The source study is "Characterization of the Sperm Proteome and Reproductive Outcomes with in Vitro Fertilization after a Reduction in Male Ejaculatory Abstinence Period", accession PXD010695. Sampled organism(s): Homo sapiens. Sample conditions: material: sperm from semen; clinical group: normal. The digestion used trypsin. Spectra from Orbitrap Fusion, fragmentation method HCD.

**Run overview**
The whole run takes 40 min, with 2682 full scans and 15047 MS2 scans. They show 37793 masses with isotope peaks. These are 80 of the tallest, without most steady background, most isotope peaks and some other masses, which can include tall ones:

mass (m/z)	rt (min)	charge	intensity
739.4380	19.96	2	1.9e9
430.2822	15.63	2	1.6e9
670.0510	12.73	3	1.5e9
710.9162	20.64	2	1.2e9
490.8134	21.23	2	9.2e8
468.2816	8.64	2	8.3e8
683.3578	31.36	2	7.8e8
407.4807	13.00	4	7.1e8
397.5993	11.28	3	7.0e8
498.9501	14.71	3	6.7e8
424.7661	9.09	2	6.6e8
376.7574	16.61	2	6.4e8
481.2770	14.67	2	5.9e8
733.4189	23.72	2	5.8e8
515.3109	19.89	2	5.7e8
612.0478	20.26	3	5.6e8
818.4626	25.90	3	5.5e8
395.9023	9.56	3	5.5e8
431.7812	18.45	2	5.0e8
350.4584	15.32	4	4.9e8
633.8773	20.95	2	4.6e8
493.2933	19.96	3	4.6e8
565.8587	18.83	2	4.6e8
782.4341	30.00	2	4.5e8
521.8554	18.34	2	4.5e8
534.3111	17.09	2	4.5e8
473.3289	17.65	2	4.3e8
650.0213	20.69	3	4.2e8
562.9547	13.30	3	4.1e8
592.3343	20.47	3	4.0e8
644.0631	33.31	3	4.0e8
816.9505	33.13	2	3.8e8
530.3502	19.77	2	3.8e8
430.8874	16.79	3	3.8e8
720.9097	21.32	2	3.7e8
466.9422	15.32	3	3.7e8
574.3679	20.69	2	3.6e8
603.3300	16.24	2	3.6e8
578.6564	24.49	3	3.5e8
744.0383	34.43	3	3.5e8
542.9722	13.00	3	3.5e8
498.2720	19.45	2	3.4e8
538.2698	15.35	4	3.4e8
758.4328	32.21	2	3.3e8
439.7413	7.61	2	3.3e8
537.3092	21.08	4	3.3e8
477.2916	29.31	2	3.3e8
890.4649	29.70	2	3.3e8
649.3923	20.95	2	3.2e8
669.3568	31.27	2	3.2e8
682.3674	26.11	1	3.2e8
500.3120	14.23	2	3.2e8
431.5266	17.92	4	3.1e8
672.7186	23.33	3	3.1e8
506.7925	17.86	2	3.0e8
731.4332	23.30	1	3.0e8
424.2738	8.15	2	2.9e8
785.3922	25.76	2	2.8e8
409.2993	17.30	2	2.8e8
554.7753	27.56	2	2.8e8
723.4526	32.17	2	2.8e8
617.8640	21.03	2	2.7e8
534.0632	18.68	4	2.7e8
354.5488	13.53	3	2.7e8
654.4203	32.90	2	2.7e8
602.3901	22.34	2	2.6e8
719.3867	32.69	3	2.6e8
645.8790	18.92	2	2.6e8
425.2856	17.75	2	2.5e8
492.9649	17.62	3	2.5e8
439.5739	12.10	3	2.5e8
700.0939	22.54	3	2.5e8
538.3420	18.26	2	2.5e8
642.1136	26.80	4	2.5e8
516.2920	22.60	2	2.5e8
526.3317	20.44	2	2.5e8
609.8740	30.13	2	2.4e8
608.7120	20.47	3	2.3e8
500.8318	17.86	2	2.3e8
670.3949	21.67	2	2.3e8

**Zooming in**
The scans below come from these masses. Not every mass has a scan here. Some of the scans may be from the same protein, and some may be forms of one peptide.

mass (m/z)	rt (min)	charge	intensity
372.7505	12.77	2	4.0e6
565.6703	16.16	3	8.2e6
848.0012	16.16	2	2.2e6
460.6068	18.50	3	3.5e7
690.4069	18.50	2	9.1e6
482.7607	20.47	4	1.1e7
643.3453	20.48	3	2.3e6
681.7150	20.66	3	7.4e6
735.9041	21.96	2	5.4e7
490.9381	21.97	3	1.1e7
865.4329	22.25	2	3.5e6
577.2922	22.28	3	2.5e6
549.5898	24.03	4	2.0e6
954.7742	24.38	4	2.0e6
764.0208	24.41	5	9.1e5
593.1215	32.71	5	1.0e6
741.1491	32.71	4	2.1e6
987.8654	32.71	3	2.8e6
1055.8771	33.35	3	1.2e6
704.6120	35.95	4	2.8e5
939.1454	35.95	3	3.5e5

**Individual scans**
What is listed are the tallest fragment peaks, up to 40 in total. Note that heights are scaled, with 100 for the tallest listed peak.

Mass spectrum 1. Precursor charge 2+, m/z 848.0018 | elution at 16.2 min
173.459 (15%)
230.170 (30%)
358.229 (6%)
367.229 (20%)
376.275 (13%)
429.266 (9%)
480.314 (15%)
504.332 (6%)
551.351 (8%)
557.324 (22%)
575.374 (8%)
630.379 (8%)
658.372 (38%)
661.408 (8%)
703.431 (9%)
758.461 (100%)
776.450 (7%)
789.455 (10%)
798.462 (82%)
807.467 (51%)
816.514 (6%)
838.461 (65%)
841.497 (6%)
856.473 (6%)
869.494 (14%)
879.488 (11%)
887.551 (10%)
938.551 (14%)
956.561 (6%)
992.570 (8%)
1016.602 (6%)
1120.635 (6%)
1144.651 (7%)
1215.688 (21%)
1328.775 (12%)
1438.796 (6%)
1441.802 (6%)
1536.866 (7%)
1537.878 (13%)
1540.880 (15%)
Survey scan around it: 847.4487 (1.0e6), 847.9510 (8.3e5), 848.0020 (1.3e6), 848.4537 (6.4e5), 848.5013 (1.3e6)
Proposed peptide: (tmt)-HIAQEAIQAQK(tmt)
Confidence: 99%
Close rivals: -
Protein: Uncharacterized protein C6orf163 (C6orf163, Q5TEZ5)
Peaks accounted for:
173.459 (15%) = n/a
230.170 (30%) = intact tag
358.229 (6%) = n/a
367.229 (20%) = b1
376.275 (13%) = y1
429.266 (9%) = n/a
480.314 (15%) = b2
504.332 (6%) = y2
551.351 (8%) = b3
557.324 (22%) = n/a
575.374 (8%) = y3
630.379 (8%) = n/a
658.372 (38%) = n/a
661.408 (8%) = n/a
703.431 (9%) = y4
758.461 (100%) = n/a
776.450 (7%) = n/a
789.455 (10%) = n/a
798.462 (82%) = n/a
807.467 (51%) = n/a
816.514 (6%) = y5
838.461 (65%) = n/a
841.497 (6%) = n/a
856.473 (6%) = n/a
869.494 (14%) = n/a
879.488 (11%) = b6
887.551 (10%) = y6
938.551 (14%) = n/a
956.561 (6%) = n/a
992.570 (8%) = b7
1016.602 (6%) = y7
1120.635 (6%) = b8
1144.651 (7%) = y8
1215.688 (21%) = y9
1328.775 (12%) = y10
1438.796 (6%) = n/a
1441.802 (6%) = n/a
1536.866 (7%) = n/a
1537.878 (13%) = n/a
1540.880 (15%) = n/a

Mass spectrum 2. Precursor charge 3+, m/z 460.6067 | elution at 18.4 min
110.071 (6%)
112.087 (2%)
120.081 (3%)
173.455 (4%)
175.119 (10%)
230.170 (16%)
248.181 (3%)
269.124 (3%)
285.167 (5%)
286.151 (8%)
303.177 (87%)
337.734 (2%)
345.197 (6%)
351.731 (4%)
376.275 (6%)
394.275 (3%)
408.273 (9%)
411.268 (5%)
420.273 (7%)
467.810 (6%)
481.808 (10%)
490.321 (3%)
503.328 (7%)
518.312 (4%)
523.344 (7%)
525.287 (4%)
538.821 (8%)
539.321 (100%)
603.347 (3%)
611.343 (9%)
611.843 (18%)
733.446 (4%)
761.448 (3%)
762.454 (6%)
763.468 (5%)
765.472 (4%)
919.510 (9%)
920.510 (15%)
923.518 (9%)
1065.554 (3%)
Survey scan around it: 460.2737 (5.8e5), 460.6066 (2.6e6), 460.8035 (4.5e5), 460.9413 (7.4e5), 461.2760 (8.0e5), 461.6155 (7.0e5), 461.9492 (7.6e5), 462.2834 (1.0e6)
Proposed peptide: (tmt)-DK(tmt)LFDQR
Confidence: 99%
Close rivals: -
Protein: Peptidyl-prolyl cis-trans isomerase FKBP4 (FKBP4, Q02790)
Peaks accounted for:
110.071 (6%) = n/a
112.087 (2%) = Imm-R-17
120.081 (3%) = Imm-F
173.455 (4%) = n/a
175.119 (10%) = y1
230.170 (16%) = intact tag
248.181 (3%) = n/a
269.124 (3%) = n/a
285.167 (5%) = y2-18
286.151 (8%) = y2-17
303.177 (87%) = y2
337.734 (2%) = n/a
345.197 (6%) = b1
351.731 (4%) = b2^2
376.275 (6%) = n/a
394.275 (3%) = n/a
408.273 (9%) = b3^2
411.268 (5%) = n/a
420.273 (7%) = n/a
467.810 (6%) = n/a
481.808 (10%) = b4^2
490.321 (3%) = n/a
503.328 (7%) = n/a
518.312 (4%) = y6^2
523.344 (7%) = n/a
525.287 (4%) = n/a
538.821 (8%) = n/a
539.321 (100%) = b5^2
603.347 (3%) = b6^2
611.343 (9%) = n/a
611.843 (18%) = n/a
733.446 (4%) = int(K(tmt)LFD)
761.448 (3%) = n/a
762.454 (6%) = n/a
763.468 (5%) = n/a
765.472 (4%) = n/a
919.510 (9%) = n/a
920.510 (15%) = n/a
923.518 (9%) = n/a
1065.554 (3%) = n/a

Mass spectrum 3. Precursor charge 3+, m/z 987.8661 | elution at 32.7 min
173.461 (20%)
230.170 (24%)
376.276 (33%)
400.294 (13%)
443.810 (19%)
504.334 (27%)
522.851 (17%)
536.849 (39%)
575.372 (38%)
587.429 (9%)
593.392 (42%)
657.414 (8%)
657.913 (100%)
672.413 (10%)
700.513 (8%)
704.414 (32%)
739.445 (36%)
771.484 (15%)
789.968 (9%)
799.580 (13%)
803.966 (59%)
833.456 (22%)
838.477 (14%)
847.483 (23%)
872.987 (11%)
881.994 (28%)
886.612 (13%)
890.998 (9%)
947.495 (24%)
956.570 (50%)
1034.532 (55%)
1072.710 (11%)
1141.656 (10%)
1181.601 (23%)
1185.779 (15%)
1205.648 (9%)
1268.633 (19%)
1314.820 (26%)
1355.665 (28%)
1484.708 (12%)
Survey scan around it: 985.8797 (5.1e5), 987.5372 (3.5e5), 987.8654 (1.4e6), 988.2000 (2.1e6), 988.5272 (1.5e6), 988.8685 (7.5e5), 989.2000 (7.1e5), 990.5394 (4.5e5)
Proposed peptide: (tmt)-K(tmt)IVSWLEYESSFSNEEAQK(tmt)
Confidence: 99%
Close rivals: -
Protein: Peptidyl-prolyl cis-trans isomerase FKBP4 (FKBP4, Q02790)
Peaks accounted for:
173.461 (20%) = n/a
230.170 (24%) = intact tag
376.276 (33%) = y1
400.294 (13%) = b3^2
443.810 (19%) = b4^2
504.334 (27%) = y2
522.851 (17%) = n/a
536.849 (39%) = b5^2
575.372 (38%) = y3
587.429 (9%) = b1
593.392 (42%) = b6^2
657.414 (8%) = n/a
657.913 (100%) = b7^2
672.413 (10%) = n/a
700.513 (8%) = b2
704.414 (32%) = y4
739.445 (36%) = b8^2
771.484 (15%) = n/a
789.968 (9%) = n/a
799.580 (13%) = b3
803.966 (59%) = b9^2
833.456 (22%) = y5
838.477 (14%) = b10-18^2
847.483 (23%) = b10^2
872.987 (11%) = n/a
881.994 (28%) = b11-18^2
886.612 (13%) = b4
890.998 (9%) = b11^2
947.495 (24%) = y6
956.570 (50%) = n/a
1034.532 (55%) = y7
1072.710 (11%) = n/a
1141.656 (10%) = n/a
1181.601 (23%) = y8
1185.779 (15%) = b6
1205.648 (9%) = n/a
1268.633 (19%) = y9
1314.820 (26%) = b7
1355.665 (28%) = y10
1484.708 (12%) = y11

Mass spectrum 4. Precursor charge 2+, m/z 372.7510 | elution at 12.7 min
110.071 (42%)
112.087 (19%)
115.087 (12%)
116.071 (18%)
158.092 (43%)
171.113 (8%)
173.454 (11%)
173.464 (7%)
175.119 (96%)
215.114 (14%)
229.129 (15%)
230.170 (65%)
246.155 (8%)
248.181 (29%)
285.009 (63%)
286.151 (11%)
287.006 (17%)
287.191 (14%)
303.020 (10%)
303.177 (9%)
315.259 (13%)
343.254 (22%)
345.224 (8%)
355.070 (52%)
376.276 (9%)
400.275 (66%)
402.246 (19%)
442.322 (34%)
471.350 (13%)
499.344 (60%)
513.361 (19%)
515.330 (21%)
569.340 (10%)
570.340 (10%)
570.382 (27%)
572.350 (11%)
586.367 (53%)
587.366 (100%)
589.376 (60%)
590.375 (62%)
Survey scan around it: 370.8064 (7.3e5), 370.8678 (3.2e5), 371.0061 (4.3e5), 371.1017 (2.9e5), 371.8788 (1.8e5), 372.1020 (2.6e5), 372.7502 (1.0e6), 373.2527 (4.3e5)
Proposed peptide: unknown

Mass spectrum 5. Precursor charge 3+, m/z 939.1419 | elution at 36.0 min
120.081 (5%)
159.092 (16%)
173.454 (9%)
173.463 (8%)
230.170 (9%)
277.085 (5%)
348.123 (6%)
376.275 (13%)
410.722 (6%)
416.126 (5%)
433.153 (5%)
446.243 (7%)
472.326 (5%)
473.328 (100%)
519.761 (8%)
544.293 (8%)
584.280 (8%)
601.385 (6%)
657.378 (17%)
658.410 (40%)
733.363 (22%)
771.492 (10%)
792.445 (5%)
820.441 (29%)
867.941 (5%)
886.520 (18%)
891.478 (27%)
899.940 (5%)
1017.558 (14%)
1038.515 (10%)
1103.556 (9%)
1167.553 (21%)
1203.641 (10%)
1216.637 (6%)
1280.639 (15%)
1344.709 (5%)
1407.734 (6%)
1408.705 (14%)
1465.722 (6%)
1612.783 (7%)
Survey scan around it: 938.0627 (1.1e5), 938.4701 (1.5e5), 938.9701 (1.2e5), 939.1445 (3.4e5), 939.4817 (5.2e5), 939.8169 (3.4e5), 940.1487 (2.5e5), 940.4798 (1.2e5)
Proposed peptide: (tmt)-EGQLYAM(ox)ELQGFWMDIGQPK(tmt)
Confidence: 99%
Close rivals: -
Protein: Mannose-1-phosphate guanylyltransferase catalytic subunit beta (GMPPB, Q9Y5P6)
Peaks accounted for:
120.081 (5%) = Imm-F
159.092 (16%) = Imm-W
173.454 (9%) = n/a
173.463 (8%) = n/a
230.170 (9%) = intact tag
277.085 (5%) = int(M(ox)E)
348.123 (6%) = int(AM(ox)E)
376.275 (13%) = y1
410.722 (6%) = n/a
416.126 (5%) = n/a
433.153 (5%) = int(WMD)
446.243 (7%) = int(LQGF)
472.326 (5%) = n/a
473.328 (100%) = y2
519.761 (8%) = n/a
544.293 (8%) = b3
584.280 (8%) = n/a
601.385 (6%) = y3
657.378 (17%) = b4
658.410 (40%) = y4
733.363 (22%) = n/a
771.492 (10%) = y5
792.445 (5%) = a5
820.441 (29%) = b5
867.941 (5%) = n/a
886.520 (18%) = y6
891.478 (27%) = b6
899.940 (5%) = n/a
1017.558 (14%) = y7
1038.515 (10%) = b7
1103.556 (9%) = b8-64
1167.553 (21%) = b8
1203.641 (10%) = y8
1216.637 (6%) = b9-64
1280.639 (15%) = b9
1344.709 (5%) = b10-64
1407.734 (6%) = y10
1408.705 (14%) = b10
1465.722 (6%) = b11
1612.783 (7%) = b12

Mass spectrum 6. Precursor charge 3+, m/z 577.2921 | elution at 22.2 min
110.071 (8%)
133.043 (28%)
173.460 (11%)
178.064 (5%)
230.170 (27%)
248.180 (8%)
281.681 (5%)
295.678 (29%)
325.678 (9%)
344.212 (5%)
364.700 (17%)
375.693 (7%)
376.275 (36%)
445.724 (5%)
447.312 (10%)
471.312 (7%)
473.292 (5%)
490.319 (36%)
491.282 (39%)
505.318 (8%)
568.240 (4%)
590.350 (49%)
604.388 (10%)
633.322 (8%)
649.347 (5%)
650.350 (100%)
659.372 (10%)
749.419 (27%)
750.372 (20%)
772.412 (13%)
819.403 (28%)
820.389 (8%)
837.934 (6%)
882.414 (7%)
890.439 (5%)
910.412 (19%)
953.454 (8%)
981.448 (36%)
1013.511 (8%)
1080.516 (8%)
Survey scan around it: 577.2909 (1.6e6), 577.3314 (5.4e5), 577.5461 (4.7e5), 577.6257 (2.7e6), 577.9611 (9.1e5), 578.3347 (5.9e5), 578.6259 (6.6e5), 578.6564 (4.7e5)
Proposed peptide: (tmt)-NFVC(cam)C(cam)AVC(cam)NK(tmt)
Confidence: 99%
Close rivals: -
Protein: Uncharacterized protein C6orf163 (C6orf163, Q5TEZ5)
Peaks accounted for:
110.071 (8%) = n/a
133.043 (28%) = Imm-C(cam)
173.460 (11%) = n/a
178.064 (5%) = n/a
230.170 (27%) = intact tag
248.180 (8%) = n/a
281.681 (5%) = n/a
295.678 (29%) = n/a
325.678 (9%) = y3^2
344.212 (5%) = b1
364.700 (17%) = n/a
375.693 (7%) = n/a
376.275 (36%) = y1
445.724 (5%) = n/a
447.312 (10%) = n/a
471.312 (7%) = n/a
473.292 (5%) = y2-17
490.319 (36%) = y2
491.282 (39%) = b2
505.318 (8%) = n/a
568.240 (4%) = n/a
590.350 (49%) = b3
604.388 (10%) = n/a
633.322 (8%) = y3-17
649.347 (5%) = n/a
650.350 (100%) = y3
659.372 (10%) = n/a
749.419 (27%) = y4
750.372 (20%) = n/a
772.412 (13%) = n/a
819.403 (28%) = n/a
820.389 (8%) = n/a
837.934 (6%) = n/a
882.414 (7%) = a5
890.439 (5%) = n/a
910.412 (19%) = b5
953.454 (8%) = a6
981.448 (36%) = b6
1013.511 (8%) = n/a
1080.516 (8%) = b7

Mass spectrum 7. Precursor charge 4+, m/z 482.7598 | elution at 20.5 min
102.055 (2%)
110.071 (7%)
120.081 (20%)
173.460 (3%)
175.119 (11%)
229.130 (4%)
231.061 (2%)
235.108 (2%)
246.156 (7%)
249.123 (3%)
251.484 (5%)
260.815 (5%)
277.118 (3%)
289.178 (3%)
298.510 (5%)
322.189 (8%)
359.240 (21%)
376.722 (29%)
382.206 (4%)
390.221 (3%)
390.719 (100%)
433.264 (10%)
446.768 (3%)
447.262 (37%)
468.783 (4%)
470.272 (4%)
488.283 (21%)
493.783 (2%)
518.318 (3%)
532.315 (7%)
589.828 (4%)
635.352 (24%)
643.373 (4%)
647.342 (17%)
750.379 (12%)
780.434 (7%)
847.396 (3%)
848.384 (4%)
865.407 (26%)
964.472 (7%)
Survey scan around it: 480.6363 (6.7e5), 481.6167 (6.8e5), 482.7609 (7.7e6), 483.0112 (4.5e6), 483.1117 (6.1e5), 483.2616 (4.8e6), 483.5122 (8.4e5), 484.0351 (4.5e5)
Proposed peptide: (tmt)-RGEAHLAVN(deam)DFELAR
Confidence: 99%
Close rivals: -
Protein: Peptidyl-prolyl cis-trans isomerase FKBP4 (FKBP4, Q02790)
Peaks accounted for:
102.055 (2%) = Imm-E
110.071 (7%) = Imm-H
120.081 (20%) = Imm-F
173.460 (3%) = n/a
175.119 (11%) = y1
229.130 (4%) = y2-17
231.061 (2%) = int(N(deam)D)
235.108 (2%) = n/a
246.156 (7%) = y2
249.123 (3%) = int(FE-28)
251.484 (5%) = n/a
260.815 (5%) = b5^3
277.118 (3%) = int(FE)
289.178 (3%) = n/a
298.510 (5%) = b6^3
322.189 (8%) = b4^2
359.240 (21%) = y3
376.722 (29%) = n/a
382.206 (4%) = b5-17^2
390.221 (3%) = n/a
390.719 (100%) = b5^2
433.264 (10%) = n/a
446.768 (3%) = n/a
447.262 (37%) = b6^2
468.783 (4%) = n/a
470.272 (4%) = y4-18
488.283 (21%) = y4
493.783 (2%) = n/a
518.318 (3%) = n/a
532.315 (7%) = b8^2
589.828 (4%) = b9^2
635.352 (24%) = y5
643.373 (4%) = b4
647.342 (17%) = b10^2
750.379 (12%) = y6
780.434 (7%) = b5
847.396 (3%) = y7-18
848.384 (4%) = y7-17
865.407 (26%) = y7
964.472 (7%) = y8

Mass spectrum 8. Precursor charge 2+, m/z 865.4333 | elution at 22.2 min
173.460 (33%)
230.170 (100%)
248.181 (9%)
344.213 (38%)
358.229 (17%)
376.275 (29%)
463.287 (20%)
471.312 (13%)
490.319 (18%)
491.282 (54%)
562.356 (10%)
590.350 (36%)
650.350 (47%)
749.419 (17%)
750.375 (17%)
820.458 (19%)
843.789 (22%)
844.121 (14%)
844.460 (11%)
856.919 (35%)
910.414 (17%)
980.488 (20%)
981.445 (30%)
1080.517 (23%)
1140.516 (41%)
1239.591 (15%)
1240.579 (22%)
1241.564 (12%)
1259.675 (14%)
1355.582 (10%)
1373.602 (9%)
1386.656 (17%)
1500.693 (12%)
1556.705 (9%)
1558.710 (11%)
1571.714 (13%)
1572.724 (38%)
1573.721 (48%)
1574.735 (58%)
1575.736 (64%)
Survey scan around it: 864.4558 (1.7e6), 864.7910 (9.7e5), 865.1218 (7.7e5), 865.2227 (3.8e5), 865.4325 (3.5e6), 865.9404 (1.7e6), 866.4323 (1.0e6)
Same neutral mass as scan 6, at another charge and at about the same time. Shared peaks include that scan's b3, b5, b6, b7, y1, y2, y3 and y4.
Proposed peptide: (tmt)-NFVC(cam)C(cam)AVC(cam)NK(tmt)
Confidence: 99%
Close rivals: -
Protein: Uncharacterized protein C6orf163 (C6orf163, Q5TEZ5)
Peaks accounted for:
173.460 (33%) = n/a
230.170 (100%) = intact tag
248.181 (9%) = n/a
344.213 (38%) = b1
358.229 (17%) = n/a
376.275 (29%) = y1
463.287 (20%) = a2
471.312 (13%) = n/a
490.319 (18%) = y2
491.282 (54%) = b2
562.356 (10%) = a3
590.350 (36%) = b3
650.350 (47%) = y3
749.419 (17%) = y4
750.375 (17%) = b4
820.458 (19%) = y5
843.789 (22%) = n/a
844.121 (14%) = n/a
844.460 (11%) = n/a
856.919 (35%) = p-17^2
910.414 (17%) = b5
980.488 (20%) = y6
981.445 (30%) = b6
1080.517 (23%) = b7
1140.516 (41%) = y7
1239.591 (15%) = y8
1240.579 (22%) = n/a
1241.564 (12%) = n/a
1259.675 (14%) = n/a
1355.582 (10%) = n/a
1373.602 (9%) = n/a
1386.656 (17%) = y9
1500.693 (12%) = n/a
1556.705 (9%) = n/a
1558.710 (11%) = n/a
1571.714 (13%) = n/a
1572.724 (38%) = n/a
1573.721 (48%) = n/a
1574.735 (58%) = n/a
1575.736 (64%) = n/a

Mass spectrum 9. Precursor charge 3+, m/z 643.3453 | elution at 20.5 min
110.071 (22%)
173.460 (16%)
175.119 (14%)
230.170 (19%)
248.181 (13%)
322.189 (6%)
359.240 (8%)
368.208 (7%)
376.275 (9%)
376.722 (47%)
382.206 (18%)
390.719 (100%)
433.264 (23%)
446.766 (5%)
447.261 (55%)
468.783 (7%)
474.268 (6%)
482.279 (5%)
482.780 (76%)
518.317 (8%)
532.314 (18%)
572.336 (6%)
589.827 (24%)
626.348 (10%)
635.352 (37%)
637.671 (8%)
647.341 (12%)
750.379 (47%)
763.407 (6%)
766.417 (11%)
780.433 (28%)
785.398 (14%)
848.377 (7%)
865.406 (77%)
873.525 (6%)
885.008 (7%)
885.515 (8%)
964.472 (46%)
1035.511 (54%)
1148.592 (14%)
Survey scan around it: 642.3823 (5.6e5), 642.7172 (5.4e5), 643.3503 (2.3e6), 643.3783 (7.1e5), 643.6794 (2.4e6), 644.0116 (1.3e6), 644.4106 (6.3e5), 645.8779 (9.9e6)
Same neutral mass as scan 7, in a different charge state and at about the same time. Shared peaks include that scan's b9^2, b10^2, y1, y3, y5, y6, y7 and y8.
Proposed peptide: (tmt)-RGEAHLAVN(deam)DFELAR
Confidence: 99%
Close rivals: -
Protein: Peptidyl-prolyl cis-trans isomerase FKBP4 (FKBP4, Q02790)
Peaks accounted for:
110.071 (22%) = Imm-H
173.460 (16%) = n/a
175.119 (14%) = y1
230.170 (19%) = intact tag
248.181 (13%) = n/a
322.189 (6%) = b4^2
359.240 (8%) = y3
368.208 (7%) = n/a
376.275 (9%) = n/a
376.722 (47%) = n/a
382.206 (18%) = b5-17^2
390.719 (100%) = b5^2
433.264 (23%) = n/a
446.766 (5%) = n/a
447.261 (55%) = b6^2
468.783 (7%) = n/a
474.268 (6%) = b7-17^2
482.279 (5%) = n/a
482.780 (76%) = b7^2
518.317 (8%) = n/a
532.314 (18%) = b8^2
572.336 (6%) = b3
589.827 (24%) = b9^2
626.348 (10%) = b4-17
635.352 (37%) = y5
637.671 (8%) = p-17^3
647.341 (12%) = b10^2
750.379 (47%) = y6
763.407 (6%) = b5-17
766.417 (11%) = n/a
780.433 (28%) = b5
785.398 (14%) = b12^2
848.377 (7%) = y7-17
865.406 (77%) = y7
873.525 (6%) = n/a
885.008 (7%) = n/a
885.515 (8%) = n/a
964.472 (46%) = y8
1035.511 (54%) = y9
1148.592 (14%) = y10

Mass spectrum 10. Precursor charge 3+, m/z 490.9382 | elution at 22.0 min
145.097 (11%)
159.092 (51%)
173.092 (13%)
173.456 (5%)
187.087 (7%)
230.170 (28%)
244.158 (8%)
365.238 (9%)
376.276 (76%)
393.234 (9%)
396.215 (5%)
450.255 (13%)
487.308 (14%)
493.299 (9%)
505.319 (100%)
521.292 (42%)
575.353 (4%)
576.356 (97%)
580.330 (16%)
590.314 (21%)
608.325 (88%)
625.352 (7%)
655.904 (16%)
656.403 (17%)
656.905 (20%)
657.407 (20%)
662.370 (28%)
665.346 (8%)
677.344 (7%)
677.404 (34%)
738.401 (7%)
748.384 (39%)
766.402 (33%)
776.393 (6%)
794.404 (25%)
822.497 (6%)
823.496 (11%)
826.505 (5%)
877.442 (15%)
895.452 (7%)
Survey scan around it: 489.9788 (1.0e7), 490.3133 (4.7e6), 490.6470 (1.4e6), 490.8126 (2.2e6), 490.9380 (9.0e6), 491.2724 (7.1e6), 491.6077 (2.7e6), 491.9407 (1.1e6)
Proposed peptide: (tmt)-YGASWTAEK(tmt)
Confidence: 99%
Close rivals: -
Protein: Neprilysin (MME, P08473)
Peaks accounted for:
145.097 (11%) = int(TA-28)
159.092 (51%) = Imm-W
173.092 (13%) = int(TA)
173.456 (5%) = n/a
187.087 (7%) = n/a
230.170 (28%) = intact tag
244.158 (8%) = y2-18^2
365.238 (9%) = a1
376.276 (76%) = y1
393.234 (9%) = b1
396.215 (5%) = n/a
450.255 (13%) = b2
487.308 (14%) = y2-18
493.299 (9%) = a3
505.319 (100%) = y2
521.292 (42%) = b3
575.353 (4%) = n/a
576.356 (97%) = y3
580.330 (16%) = a4
590.314 (21%) = b4-18
608.325 (88%) = b4
625.352 (7%) = n/a
655.904 (16%) = n/a
656.403 (17%) = n/a
656.905 (20%) = n/a
657.407 (20%) = n/a
662.370 (28%) = n/a
665.346 (8%) = n/a
677.344 (7%) = n/a
677.404 (34%) = y4
738.401 (7%) = n/a
748.384 (39%) = n/a
766.402 (33%) = n/a
776.393 (6%) = b5-18
794.404 (25%) = b5
822.497 (6%) = n/a
823.496 (11%) = n/a
826.505 (5%) = n/a
877.442 (15%) = b6-18
895.452 (7%) = b6

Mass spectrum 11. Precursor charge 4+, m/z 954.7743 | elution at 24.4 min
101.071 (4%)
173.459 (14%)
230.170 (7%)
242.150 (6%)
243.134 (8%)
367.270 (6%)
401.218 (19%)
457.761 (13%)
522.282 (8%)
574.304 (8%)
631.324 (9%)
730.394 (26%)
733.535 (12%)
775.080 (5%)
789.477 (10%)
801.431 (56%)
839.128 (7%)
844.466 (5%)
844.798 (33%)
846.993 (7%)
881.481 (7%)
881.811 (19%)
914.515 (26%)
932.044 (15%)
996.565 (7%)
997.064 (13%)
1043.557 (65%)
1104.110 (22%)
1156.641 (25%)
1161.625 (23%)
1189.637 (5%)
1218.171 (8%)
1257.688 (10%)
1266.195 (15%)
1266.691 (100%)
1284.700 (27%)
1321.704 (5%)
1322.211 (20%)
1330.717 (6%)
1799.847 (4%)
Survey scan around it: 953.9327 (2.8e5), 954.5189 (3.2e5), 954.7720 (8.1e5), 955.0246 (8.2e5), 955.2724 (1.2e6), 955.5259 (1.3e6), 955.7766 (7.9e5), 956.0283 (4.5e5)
Proposed peptide: (tmt)-TQDGVALEIQPLN(deam)SQEGIDNEEK(tmt)DK(tmt)K(tmt)
Confidence: 95%
Close rivals: -
Protein: Plasma membrane calcium-transporting ATPase 4 (ATP2B4, P23634)
Peaks accounted for:
101.071 (4%) = Imm-Q
173.459 (14%) = n/a
230.170 (7%) = intact tag
242.150 (6%) = int(IQ)
243.134 (8%) = int(LE)
367.270 (6%) = y2^2
401.218 (19%) = n/a
457.761 (13%) = n/a
522.282 (8%) = n/a
574.304 (8%) = b3
631.324 (9%) = b4
730.394 (26%) = b5
733.535 (12%) = y2
775.080 (5%) = n/a
789.477 (10%) = y7^2
801.431 (56%) = b6
839.128 (7%) = n/a
844.466 (5%) = n/a
844.798 (33%) = y16^3
846.993 (7%) = y8^2
881.481 (7%) = n/a
881.811 (19%) = n/a
914.515 (26%) = b7
932.044 (15%) = y10^2
996.565 (7%) = y11^2
997.064 (13%) = y11^2 13C
1043.557 (65%) = b8
1104.110 (22%) = y13^2
1156.641 (25%) = b9
1161.625 (23%) = y14^2
1189.637 (5%) = n/a
1218.171 (8%) = y15^2
1257.688 (10%) = y16-18^2
1266.195 (15%) = n/a
1266.691 (100%) = y16^2
1284.700 (27%) = b10
1321.704 (5%) = y17-18^2
1322.211 (20%) = y17-17^2
1330.717 (6%) = y17^2
1799.847 (4%) = n/a

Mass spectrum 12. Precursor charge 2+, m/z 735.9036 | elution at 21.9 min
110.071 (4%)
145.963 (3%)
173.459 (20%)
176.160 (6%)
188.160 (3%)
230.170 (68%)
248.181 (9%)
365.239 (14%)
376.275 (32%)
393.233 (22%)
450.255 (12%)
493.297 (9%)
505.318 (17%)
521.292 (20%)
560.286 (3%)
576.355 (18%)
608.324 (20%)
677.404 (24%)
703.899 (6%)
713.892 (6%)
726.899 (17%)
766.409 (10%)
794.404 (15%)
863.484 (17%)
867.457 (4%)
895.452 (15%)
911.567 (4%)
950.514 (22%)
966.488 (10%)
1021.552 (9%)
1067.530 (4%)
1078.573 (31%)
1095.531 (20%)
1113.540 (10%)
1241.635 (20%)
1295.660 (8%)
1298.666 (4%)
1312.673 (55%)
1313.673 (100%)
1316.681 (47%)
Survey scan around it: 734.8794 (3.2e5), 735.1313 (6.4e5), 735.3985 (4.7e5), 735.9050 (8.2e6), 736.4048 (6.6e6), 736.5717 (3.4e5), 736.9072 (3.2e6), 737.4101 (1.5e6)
Same neutral mass as scan 10, in a different charge state and at about the same time. Shared peaks include that scan's b3, b4, b5, b6, y1, y2, y3 and y4.
Proposed peptide: (tmt)-YGASWTAEK(tmt)
Confidence: 99%
Close rivals: -
Protein: Neprilysin (MME, P08473)
Peaks accounted for:
110.071 (4%) = n/a
145.963 (3%) = n/a
173.459 (20%) = n/a
176.160 (6%) = n/a
188.160 (3%) = n/a
230.170 (68%) = intact tag
248.181 (9%) = n/a
365.239 (14%) = a1
376.275 (32%) = y1
393.233 (22%) = b1
450.255 (12%) = b2
493.297 (9%) = a3
505.318 (17%) = y2
521.292 (20%) = b3
560.286 (3%) = n/a
576.355 (18%) = y3
608.324 (20%) = b4
677.404 (24%) = y4
703.899 (6%) = n/a
713.892 (6%) = n/a
726.899 (17%) = p-18^2
766.409 (10%) = a5
794.404 (15%) = b5
863.484 (17%) = y5
867.457 (4%) = a6
895.452 (15%) = b6
911.567 (4%) = n/a
950.514 (22%) = y6
966.488 (10%) = b7
1021.552 (9%) = y7
1067.530 (4%) = a8
1078.573 (31%) = y8
1095.531 (20%) = b8
1113.540 (10%) = n/a
1241.635 (20%) = n/a
1295.660 (8%) = n/a
1298.666 (4%) = n/a
1312.673 (55%) = n/a
1313.673 (100%) = n/a
1316.681 (47%) = n/a

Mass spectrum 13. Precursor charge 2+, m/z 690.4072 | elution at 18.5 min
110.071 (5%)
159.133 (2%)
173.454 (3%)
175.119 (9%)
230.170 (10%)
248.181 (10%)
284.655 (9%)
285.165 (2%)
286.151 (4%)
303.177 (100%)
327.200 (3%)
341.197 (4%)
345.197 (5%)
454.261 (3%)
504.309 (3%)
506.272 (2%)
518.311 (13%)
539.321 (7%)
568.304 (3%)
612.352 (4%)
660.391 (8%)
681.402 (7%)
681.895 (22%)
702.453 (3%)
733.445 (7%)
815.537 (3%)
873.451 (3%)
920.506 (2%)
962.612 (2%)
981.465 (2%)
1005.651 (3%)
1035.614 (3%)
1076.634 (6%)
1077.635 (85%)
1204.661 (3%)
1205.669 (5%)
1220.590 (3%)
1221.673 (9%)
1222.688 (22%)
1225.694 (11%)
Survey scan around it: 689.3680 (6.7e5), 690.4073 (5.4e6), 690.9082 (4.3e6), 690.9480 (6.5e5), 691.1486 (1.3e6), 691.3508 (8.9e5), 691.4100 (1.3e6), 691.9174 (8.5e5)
Same neutral mass as scan 2, in a different charge state and at about the same time. The peaks in common include that scan's b1, b5^2, y1, y2 and y6^2.
Proposed peptide: (tmt)-DK(tmt)LFDQR
Confidence: 99%
Close rivals: -
Protein: Peptidyl-prolyl cis-trans isomerase FKBP4 (FKBP4, Q02790)
Peaks accounted for:
110.071 (5%) = n/a
159.133 (2%) = n/a
173.454 (3%) = n/a
175.119 (9%) = y1
230.170 (10%) = intact tag
248.181 (10%) = n/a
284.655 (9%) = n/a
285.165 (2%) = y2-18
286.151 (4%) = y2-17
303.177 (100%) = y2
327.200 (3%) = n/a
341.197 (4%) = n/a
345.197 (5%) = b1
454.261 (3%) = n/a
504.309 (3%) = n/a
506.272 (2%) = n/a
518.311 (13%) = y6^2
539.321 (7%) = b5^2
568.304 (3%) = n/a
612.352 (4%) = n/a
660.391 (8%) = n/a
681.402 (7%) = p-18^2
681.895 (22%) = p-17^2
702.453 (3%) = b2
733.445 (7%) = int(K(tmt)LFD)
815.537 (3%) = b3
873.451 (3%) = n/a
920.506 (2%) = n/a
962.612 (2%) = b4
981.465 (2%) = n/a
1005.651 (3%) = n/a
1035.614 (3%) = y6
1076.634 (6%) = n/a
1077.635 (85%) = b5
1204.661 (3%) = n/a
1205.669 (5%) = n/a
1220.590 (3%) = n/a
1221.673 (9%) = n/a
1222.688 (22%) = n/a
1225.694 (11%) = n/a

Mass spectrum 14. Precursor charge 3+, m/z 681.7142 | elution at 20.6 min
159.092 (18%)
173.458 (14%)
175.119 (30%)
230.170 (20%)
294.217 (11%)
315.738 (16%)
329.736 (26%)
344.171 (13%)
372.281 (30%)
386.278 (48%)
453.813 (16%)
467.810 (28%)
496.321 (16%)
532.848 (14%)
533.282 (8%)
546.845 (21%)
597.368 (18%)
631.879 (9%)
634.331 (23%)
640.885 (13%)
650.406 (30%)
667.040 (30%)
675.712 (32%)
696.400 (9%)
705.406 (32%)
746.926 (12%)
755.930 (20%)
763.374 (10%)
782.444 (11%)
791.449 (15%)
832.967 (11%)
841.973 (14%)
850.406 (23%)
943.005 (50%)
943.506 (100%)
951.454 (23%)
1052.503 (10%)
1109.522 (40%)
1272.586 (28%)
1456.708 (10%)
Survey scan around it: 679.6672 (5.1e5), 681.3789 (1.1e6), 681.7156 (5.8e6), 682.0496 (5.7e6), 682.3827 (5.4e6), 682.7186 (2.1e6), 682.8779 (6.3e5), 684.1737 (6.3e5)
Proposed peptide: (tmt)-K(tmt)ALYGTTSETATWR
Confidence: 99%
Close rivals: -
Protein: Neprilysin (MME, P08473)
Peaks accounted for:
159.092 (18%) = Imm-W
173.458 (14%) = n/a
175.119 (30%) = y1
230.170 (20%) = intact tag
294.217 (11%) = b1^2
315.738 (16%) = n/a
329.736 (26%) = b2^2
344.171 (13%) = y2-17
372.281 (30%) = n/a
386.278 (48%) = b3^2
453.813 (16%) = n/a
467.810 (28%) = b4^2
496.321 (16%) = b5^2
532.848 (14%) = n/a
533.282 (8%) = y4
546.845 (21%) = b6^2
597.368 (18%) = b7^2
631.879 (9%) = b8-18^2
634.331 (23%) = y5
640.885 (13%) = b8^2
650.406 (30%) = n/a
667.040 (30%) = n/a
675.712 (32%) = p-18^3
696.400 (9%) = b9-18^2
705.406 (32%) = b9^2
746.926 (12%) = b10-18^2
755.930 (20%) = b10^2
763.374 (10%) = y6
782.444 (11%) = b11-18^2
791.449 (15%) = b11^2
832.967 (11%) = b12-18^2
841.973 (14%) = b12^2
850.406 (23%) = y7
943.005 (50%) = n/a
943.506 (100%) = n/a
951.454 (23%) = y8
1052.503 (10%) = y9
1109.522 (40%) = y10
1272.586 (28%) = y11
1456.708 (10%) = y13

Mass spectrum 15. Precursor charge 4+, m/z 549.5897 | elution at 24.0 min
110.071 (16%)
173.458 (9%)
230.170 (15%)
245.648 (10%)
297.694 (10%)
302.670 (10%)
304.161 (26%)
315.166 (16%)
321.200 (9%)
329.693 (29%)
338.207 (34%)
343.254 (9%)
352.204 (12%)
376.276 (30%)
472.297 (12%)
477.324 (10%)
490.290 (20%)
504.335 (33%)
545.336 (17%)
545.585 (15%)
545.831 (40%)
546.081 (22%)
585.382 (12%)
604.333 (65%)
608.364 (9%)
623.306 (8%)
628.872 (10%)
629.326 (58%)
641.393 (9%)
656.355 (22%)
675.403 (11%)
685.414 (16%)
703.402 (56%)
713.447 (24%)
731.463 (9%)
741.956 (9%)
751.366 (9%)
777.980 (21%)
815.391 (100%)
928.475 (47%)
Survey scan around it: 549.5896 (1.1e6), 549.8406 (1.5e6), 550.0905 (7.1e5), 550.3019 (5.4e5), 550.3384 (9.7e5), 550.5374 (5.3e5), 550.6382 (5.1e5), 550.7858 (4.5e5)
Proposed peptide: (tmt)-IEIQILK(tmt)EEHQK(tmt)
Confidence: 99%
Close rivals: -
Protein: Uncharacterized protein C6orf163 (C6orf163, Q5TEZ5)
Peaks accounted for:
110.071 (16%) = Imm-H
173.458 (9%) = n/a
230.170 (15%) = intact tag
245.648 (10%) = n/a
297.694 (10%) = n/a
302.670 (10%) = n/a
304.161 (26%) = n/a
315.166 (16%) = n/a
321.200 (9%) = y3^2
329.693 (29%) = n/a
338.207 (34%) = n/a
343.254 (9%) = b1
352.204 (12%) = n/a
376.276 (30%) = y1
472.297 (12%) = b2
477.324 (10%) = n/a
490.290 (20%) = n/a
504.335 (33%) = y2
545.336 (17%) = p-17^4
545.585 (15%) = p-17^4 13C
545.831 (40%) = n/a
546.081 (22%) = n/a
585.382 (12%) = b3
604.333 (65%) = n/a
608.364 (9%) = n/a
623.306 (8%) = n/a
628.872 (10%) = y6^2
629.326 (58%) = n/a
641.393 (9%) = y3
656.355 (22%) = n/a
675.403 (11%) = n/a
685.414 (16%) = y7^2
703.402 (56%) = n/a
713.447 (24%) = n/a
731.463 (9%) = n/a
741.956 (9%) = y8^2
751.366 (9%) = n/a
777.980 (21%) = b9^2
815.391 (100%) = n/a
928.475 (47%) = n/a

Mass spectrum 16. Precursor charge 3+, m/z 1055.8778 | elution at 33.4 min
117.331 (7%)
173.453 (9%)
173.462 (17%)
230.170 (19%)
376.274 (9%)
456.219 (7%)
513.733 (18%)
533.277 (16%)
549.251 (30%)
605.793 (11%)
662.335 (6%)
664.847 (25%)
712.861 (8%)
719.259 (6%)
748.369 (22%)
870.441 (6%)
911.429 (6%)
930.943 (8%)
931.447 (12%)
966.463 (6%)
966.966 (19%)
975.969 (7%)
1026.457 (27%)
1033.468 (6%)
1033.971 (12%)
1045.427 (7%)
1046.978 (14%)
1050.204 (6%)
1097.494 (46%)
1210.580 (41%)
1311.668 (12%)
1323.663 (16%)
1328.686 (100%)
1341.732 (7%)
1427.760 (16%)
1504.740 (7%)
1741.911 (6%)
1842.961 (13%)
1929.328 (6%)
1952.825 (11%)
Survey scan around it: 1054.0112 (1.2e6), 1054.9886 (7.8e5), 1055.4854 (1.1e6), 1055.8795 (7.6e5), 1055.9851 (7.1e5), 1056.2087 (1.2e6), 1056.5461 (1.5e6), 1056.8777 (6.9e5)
Proposed peptide: (tmt)-TSDSQYDALITSNLVPMYEEFRK(tmt)
Confidence: 99%
Close rivals: -
Protein: Ectonucleotide pyrophosphatase/phosphodiesterase family member 3 (ENPP3, O14638)
Peaks accounted for:
117.331 (7%) = n/a
173.453 (9%) = n/a
173.462 (17%) = n/a
230.170 (19%) = intact tag
376.274 (9%) = y1
456.219 (7%) = n/a
513.733 (18%) = n/a
533.277 (16%) = b3
549.251 (30%) = n/a
605.793 (11%) = n/a
662.335 (6%) = n/a
664.847 (25%) = y8^2
712.861 (8%) = n/a
719.259 (6%) = n/a
748.369 (22%) = b5
870.441 (6%) = n/a
911.429 (6%) = b6
930.943 (8%) = n/a
931.447 (12%) = n/a
966.463 (6%) = n/a
966.966 (19%) = n/a
975.969 (7%) = n/a
1026.457 (27%) = b7
1033.468 (6%) = n/a
1033.971 (12%) = n/a
1045.427 (7%) = n/a
1046.978 (14%) = n/a
1050.204 (6%) = p-17^3
1097.494 (46%) = b8
1210.580 (41%) = b9
1311.668 (12%) = y8-17
1323.663 (16%) = b10
1328.686 (100%) = y8
1341.732 (7%) = n/a
1427.760 (16%) = y9
1504.740 (7%) = n/a
1741.911 (6%) = y12
1842.961 (13%) = y13
1929.328 (6%) = n/a
1952.825 (11%) = n/a

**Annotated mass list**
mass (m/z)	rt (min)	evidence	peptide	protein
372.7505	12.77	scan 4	unassigned	-
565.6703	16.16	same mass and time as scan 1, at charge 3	(tmt)-HIAQEAIQAQK(tmt)	C6orf163
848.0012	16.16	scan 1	(tmt)-HIAQEAIQAQK(tmt)	C6orf163
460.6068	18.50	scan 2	(tmt)-DK(tmt)LFDQR	FKBP4
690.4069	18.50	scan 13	(tmt)-DK(tmt)LFDQR	FKBP4
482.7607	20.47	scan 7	(tmt)-RGEAHLAVN(deam)DFELAR	FKBP4
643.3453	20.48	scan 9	(tmt)-RGEAHLAVN(deam)DFELAR	FKBP4
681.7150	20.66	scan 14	(tmt)-K(tmt)ALYGTTSETATWR	MME
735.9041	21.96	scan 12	(tmt)-YGASWTAEK(tmt)	MME
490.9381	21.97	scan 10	(tmt)-YGASWTAEK(tmt)	MME
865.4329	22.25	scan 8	(tmt)-NFVC(cam)C(cam)AVC(cam)NK(tmt)	C6orf163
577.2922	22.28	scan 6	(tmt)-NFVC(cam)C(cam)AVC(cam)NK(tmt)	C6orf163
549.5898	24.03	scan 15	(tmt)-IEIQILK(tmt)EEHQK(tmt)	C6orf163
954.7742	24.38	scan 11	(tmt)-TQDGVALEIQPLN(deam)SQEGIDNEEK(tmt)DK(tmt)K(tmt)	ATP2B4
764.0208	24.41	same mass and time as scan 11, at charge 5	(tmt)-TQDGVALEIQPLN(deam)SQEGIDNEEK(tmt)DK(tmt)K(tmt)	ATP2B4
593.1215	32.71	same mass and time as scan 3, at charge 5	(tmt)-K(tmt)IVSWLEYESSFSNEEAQK(tmt)	FKBP4
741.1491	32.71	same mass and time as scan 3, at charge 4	(tmt)-K(tmt)IVSWLEYESSFSNEEAQK(tmt)	FKBP4
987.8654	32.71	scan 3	(tmt)-K(tmt)IVSWLEYESSFSNEEAQK(tmt)	FKBP4
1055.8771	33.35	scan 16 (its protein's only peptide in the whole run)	(tmt)-TSDSQYDALITSNLVPMYEEFRK(tmt)	ENPP3 (rests on one peptide)
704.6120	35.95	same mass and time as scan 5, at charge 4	(tmt)-EGQLYAM(ox)ELQGFWMDIGQPK(tmt)	GMPPB
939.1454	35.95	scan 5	(tmt)-EGQLYAM(ox)ELQGFWMDIGQPK(tmt)	GMPPB

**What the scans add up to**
- Scans 1, 6, 8 and 15: 3 peptides of Uncharacterized protein C6orf163 (C6orf163, Q5TEZ5). These scans cover residues 9-18, 103-114 and 174-184 of its 329 residues.
- Scans 2, 3, 7, 9 and 13: 3 peptides of Peptidyl-prolyl cis-trans isomerase FKBP4 (FKBP4, Q02790). These scans cover residues 180-186, 295-313 and 359-373 of its 459 residues.
- Scans 10, 12 and 14: 2 peptides of Neprilysin (MME, P08473). These scans cover residues 178-186 and 396-409 of its 750 residues.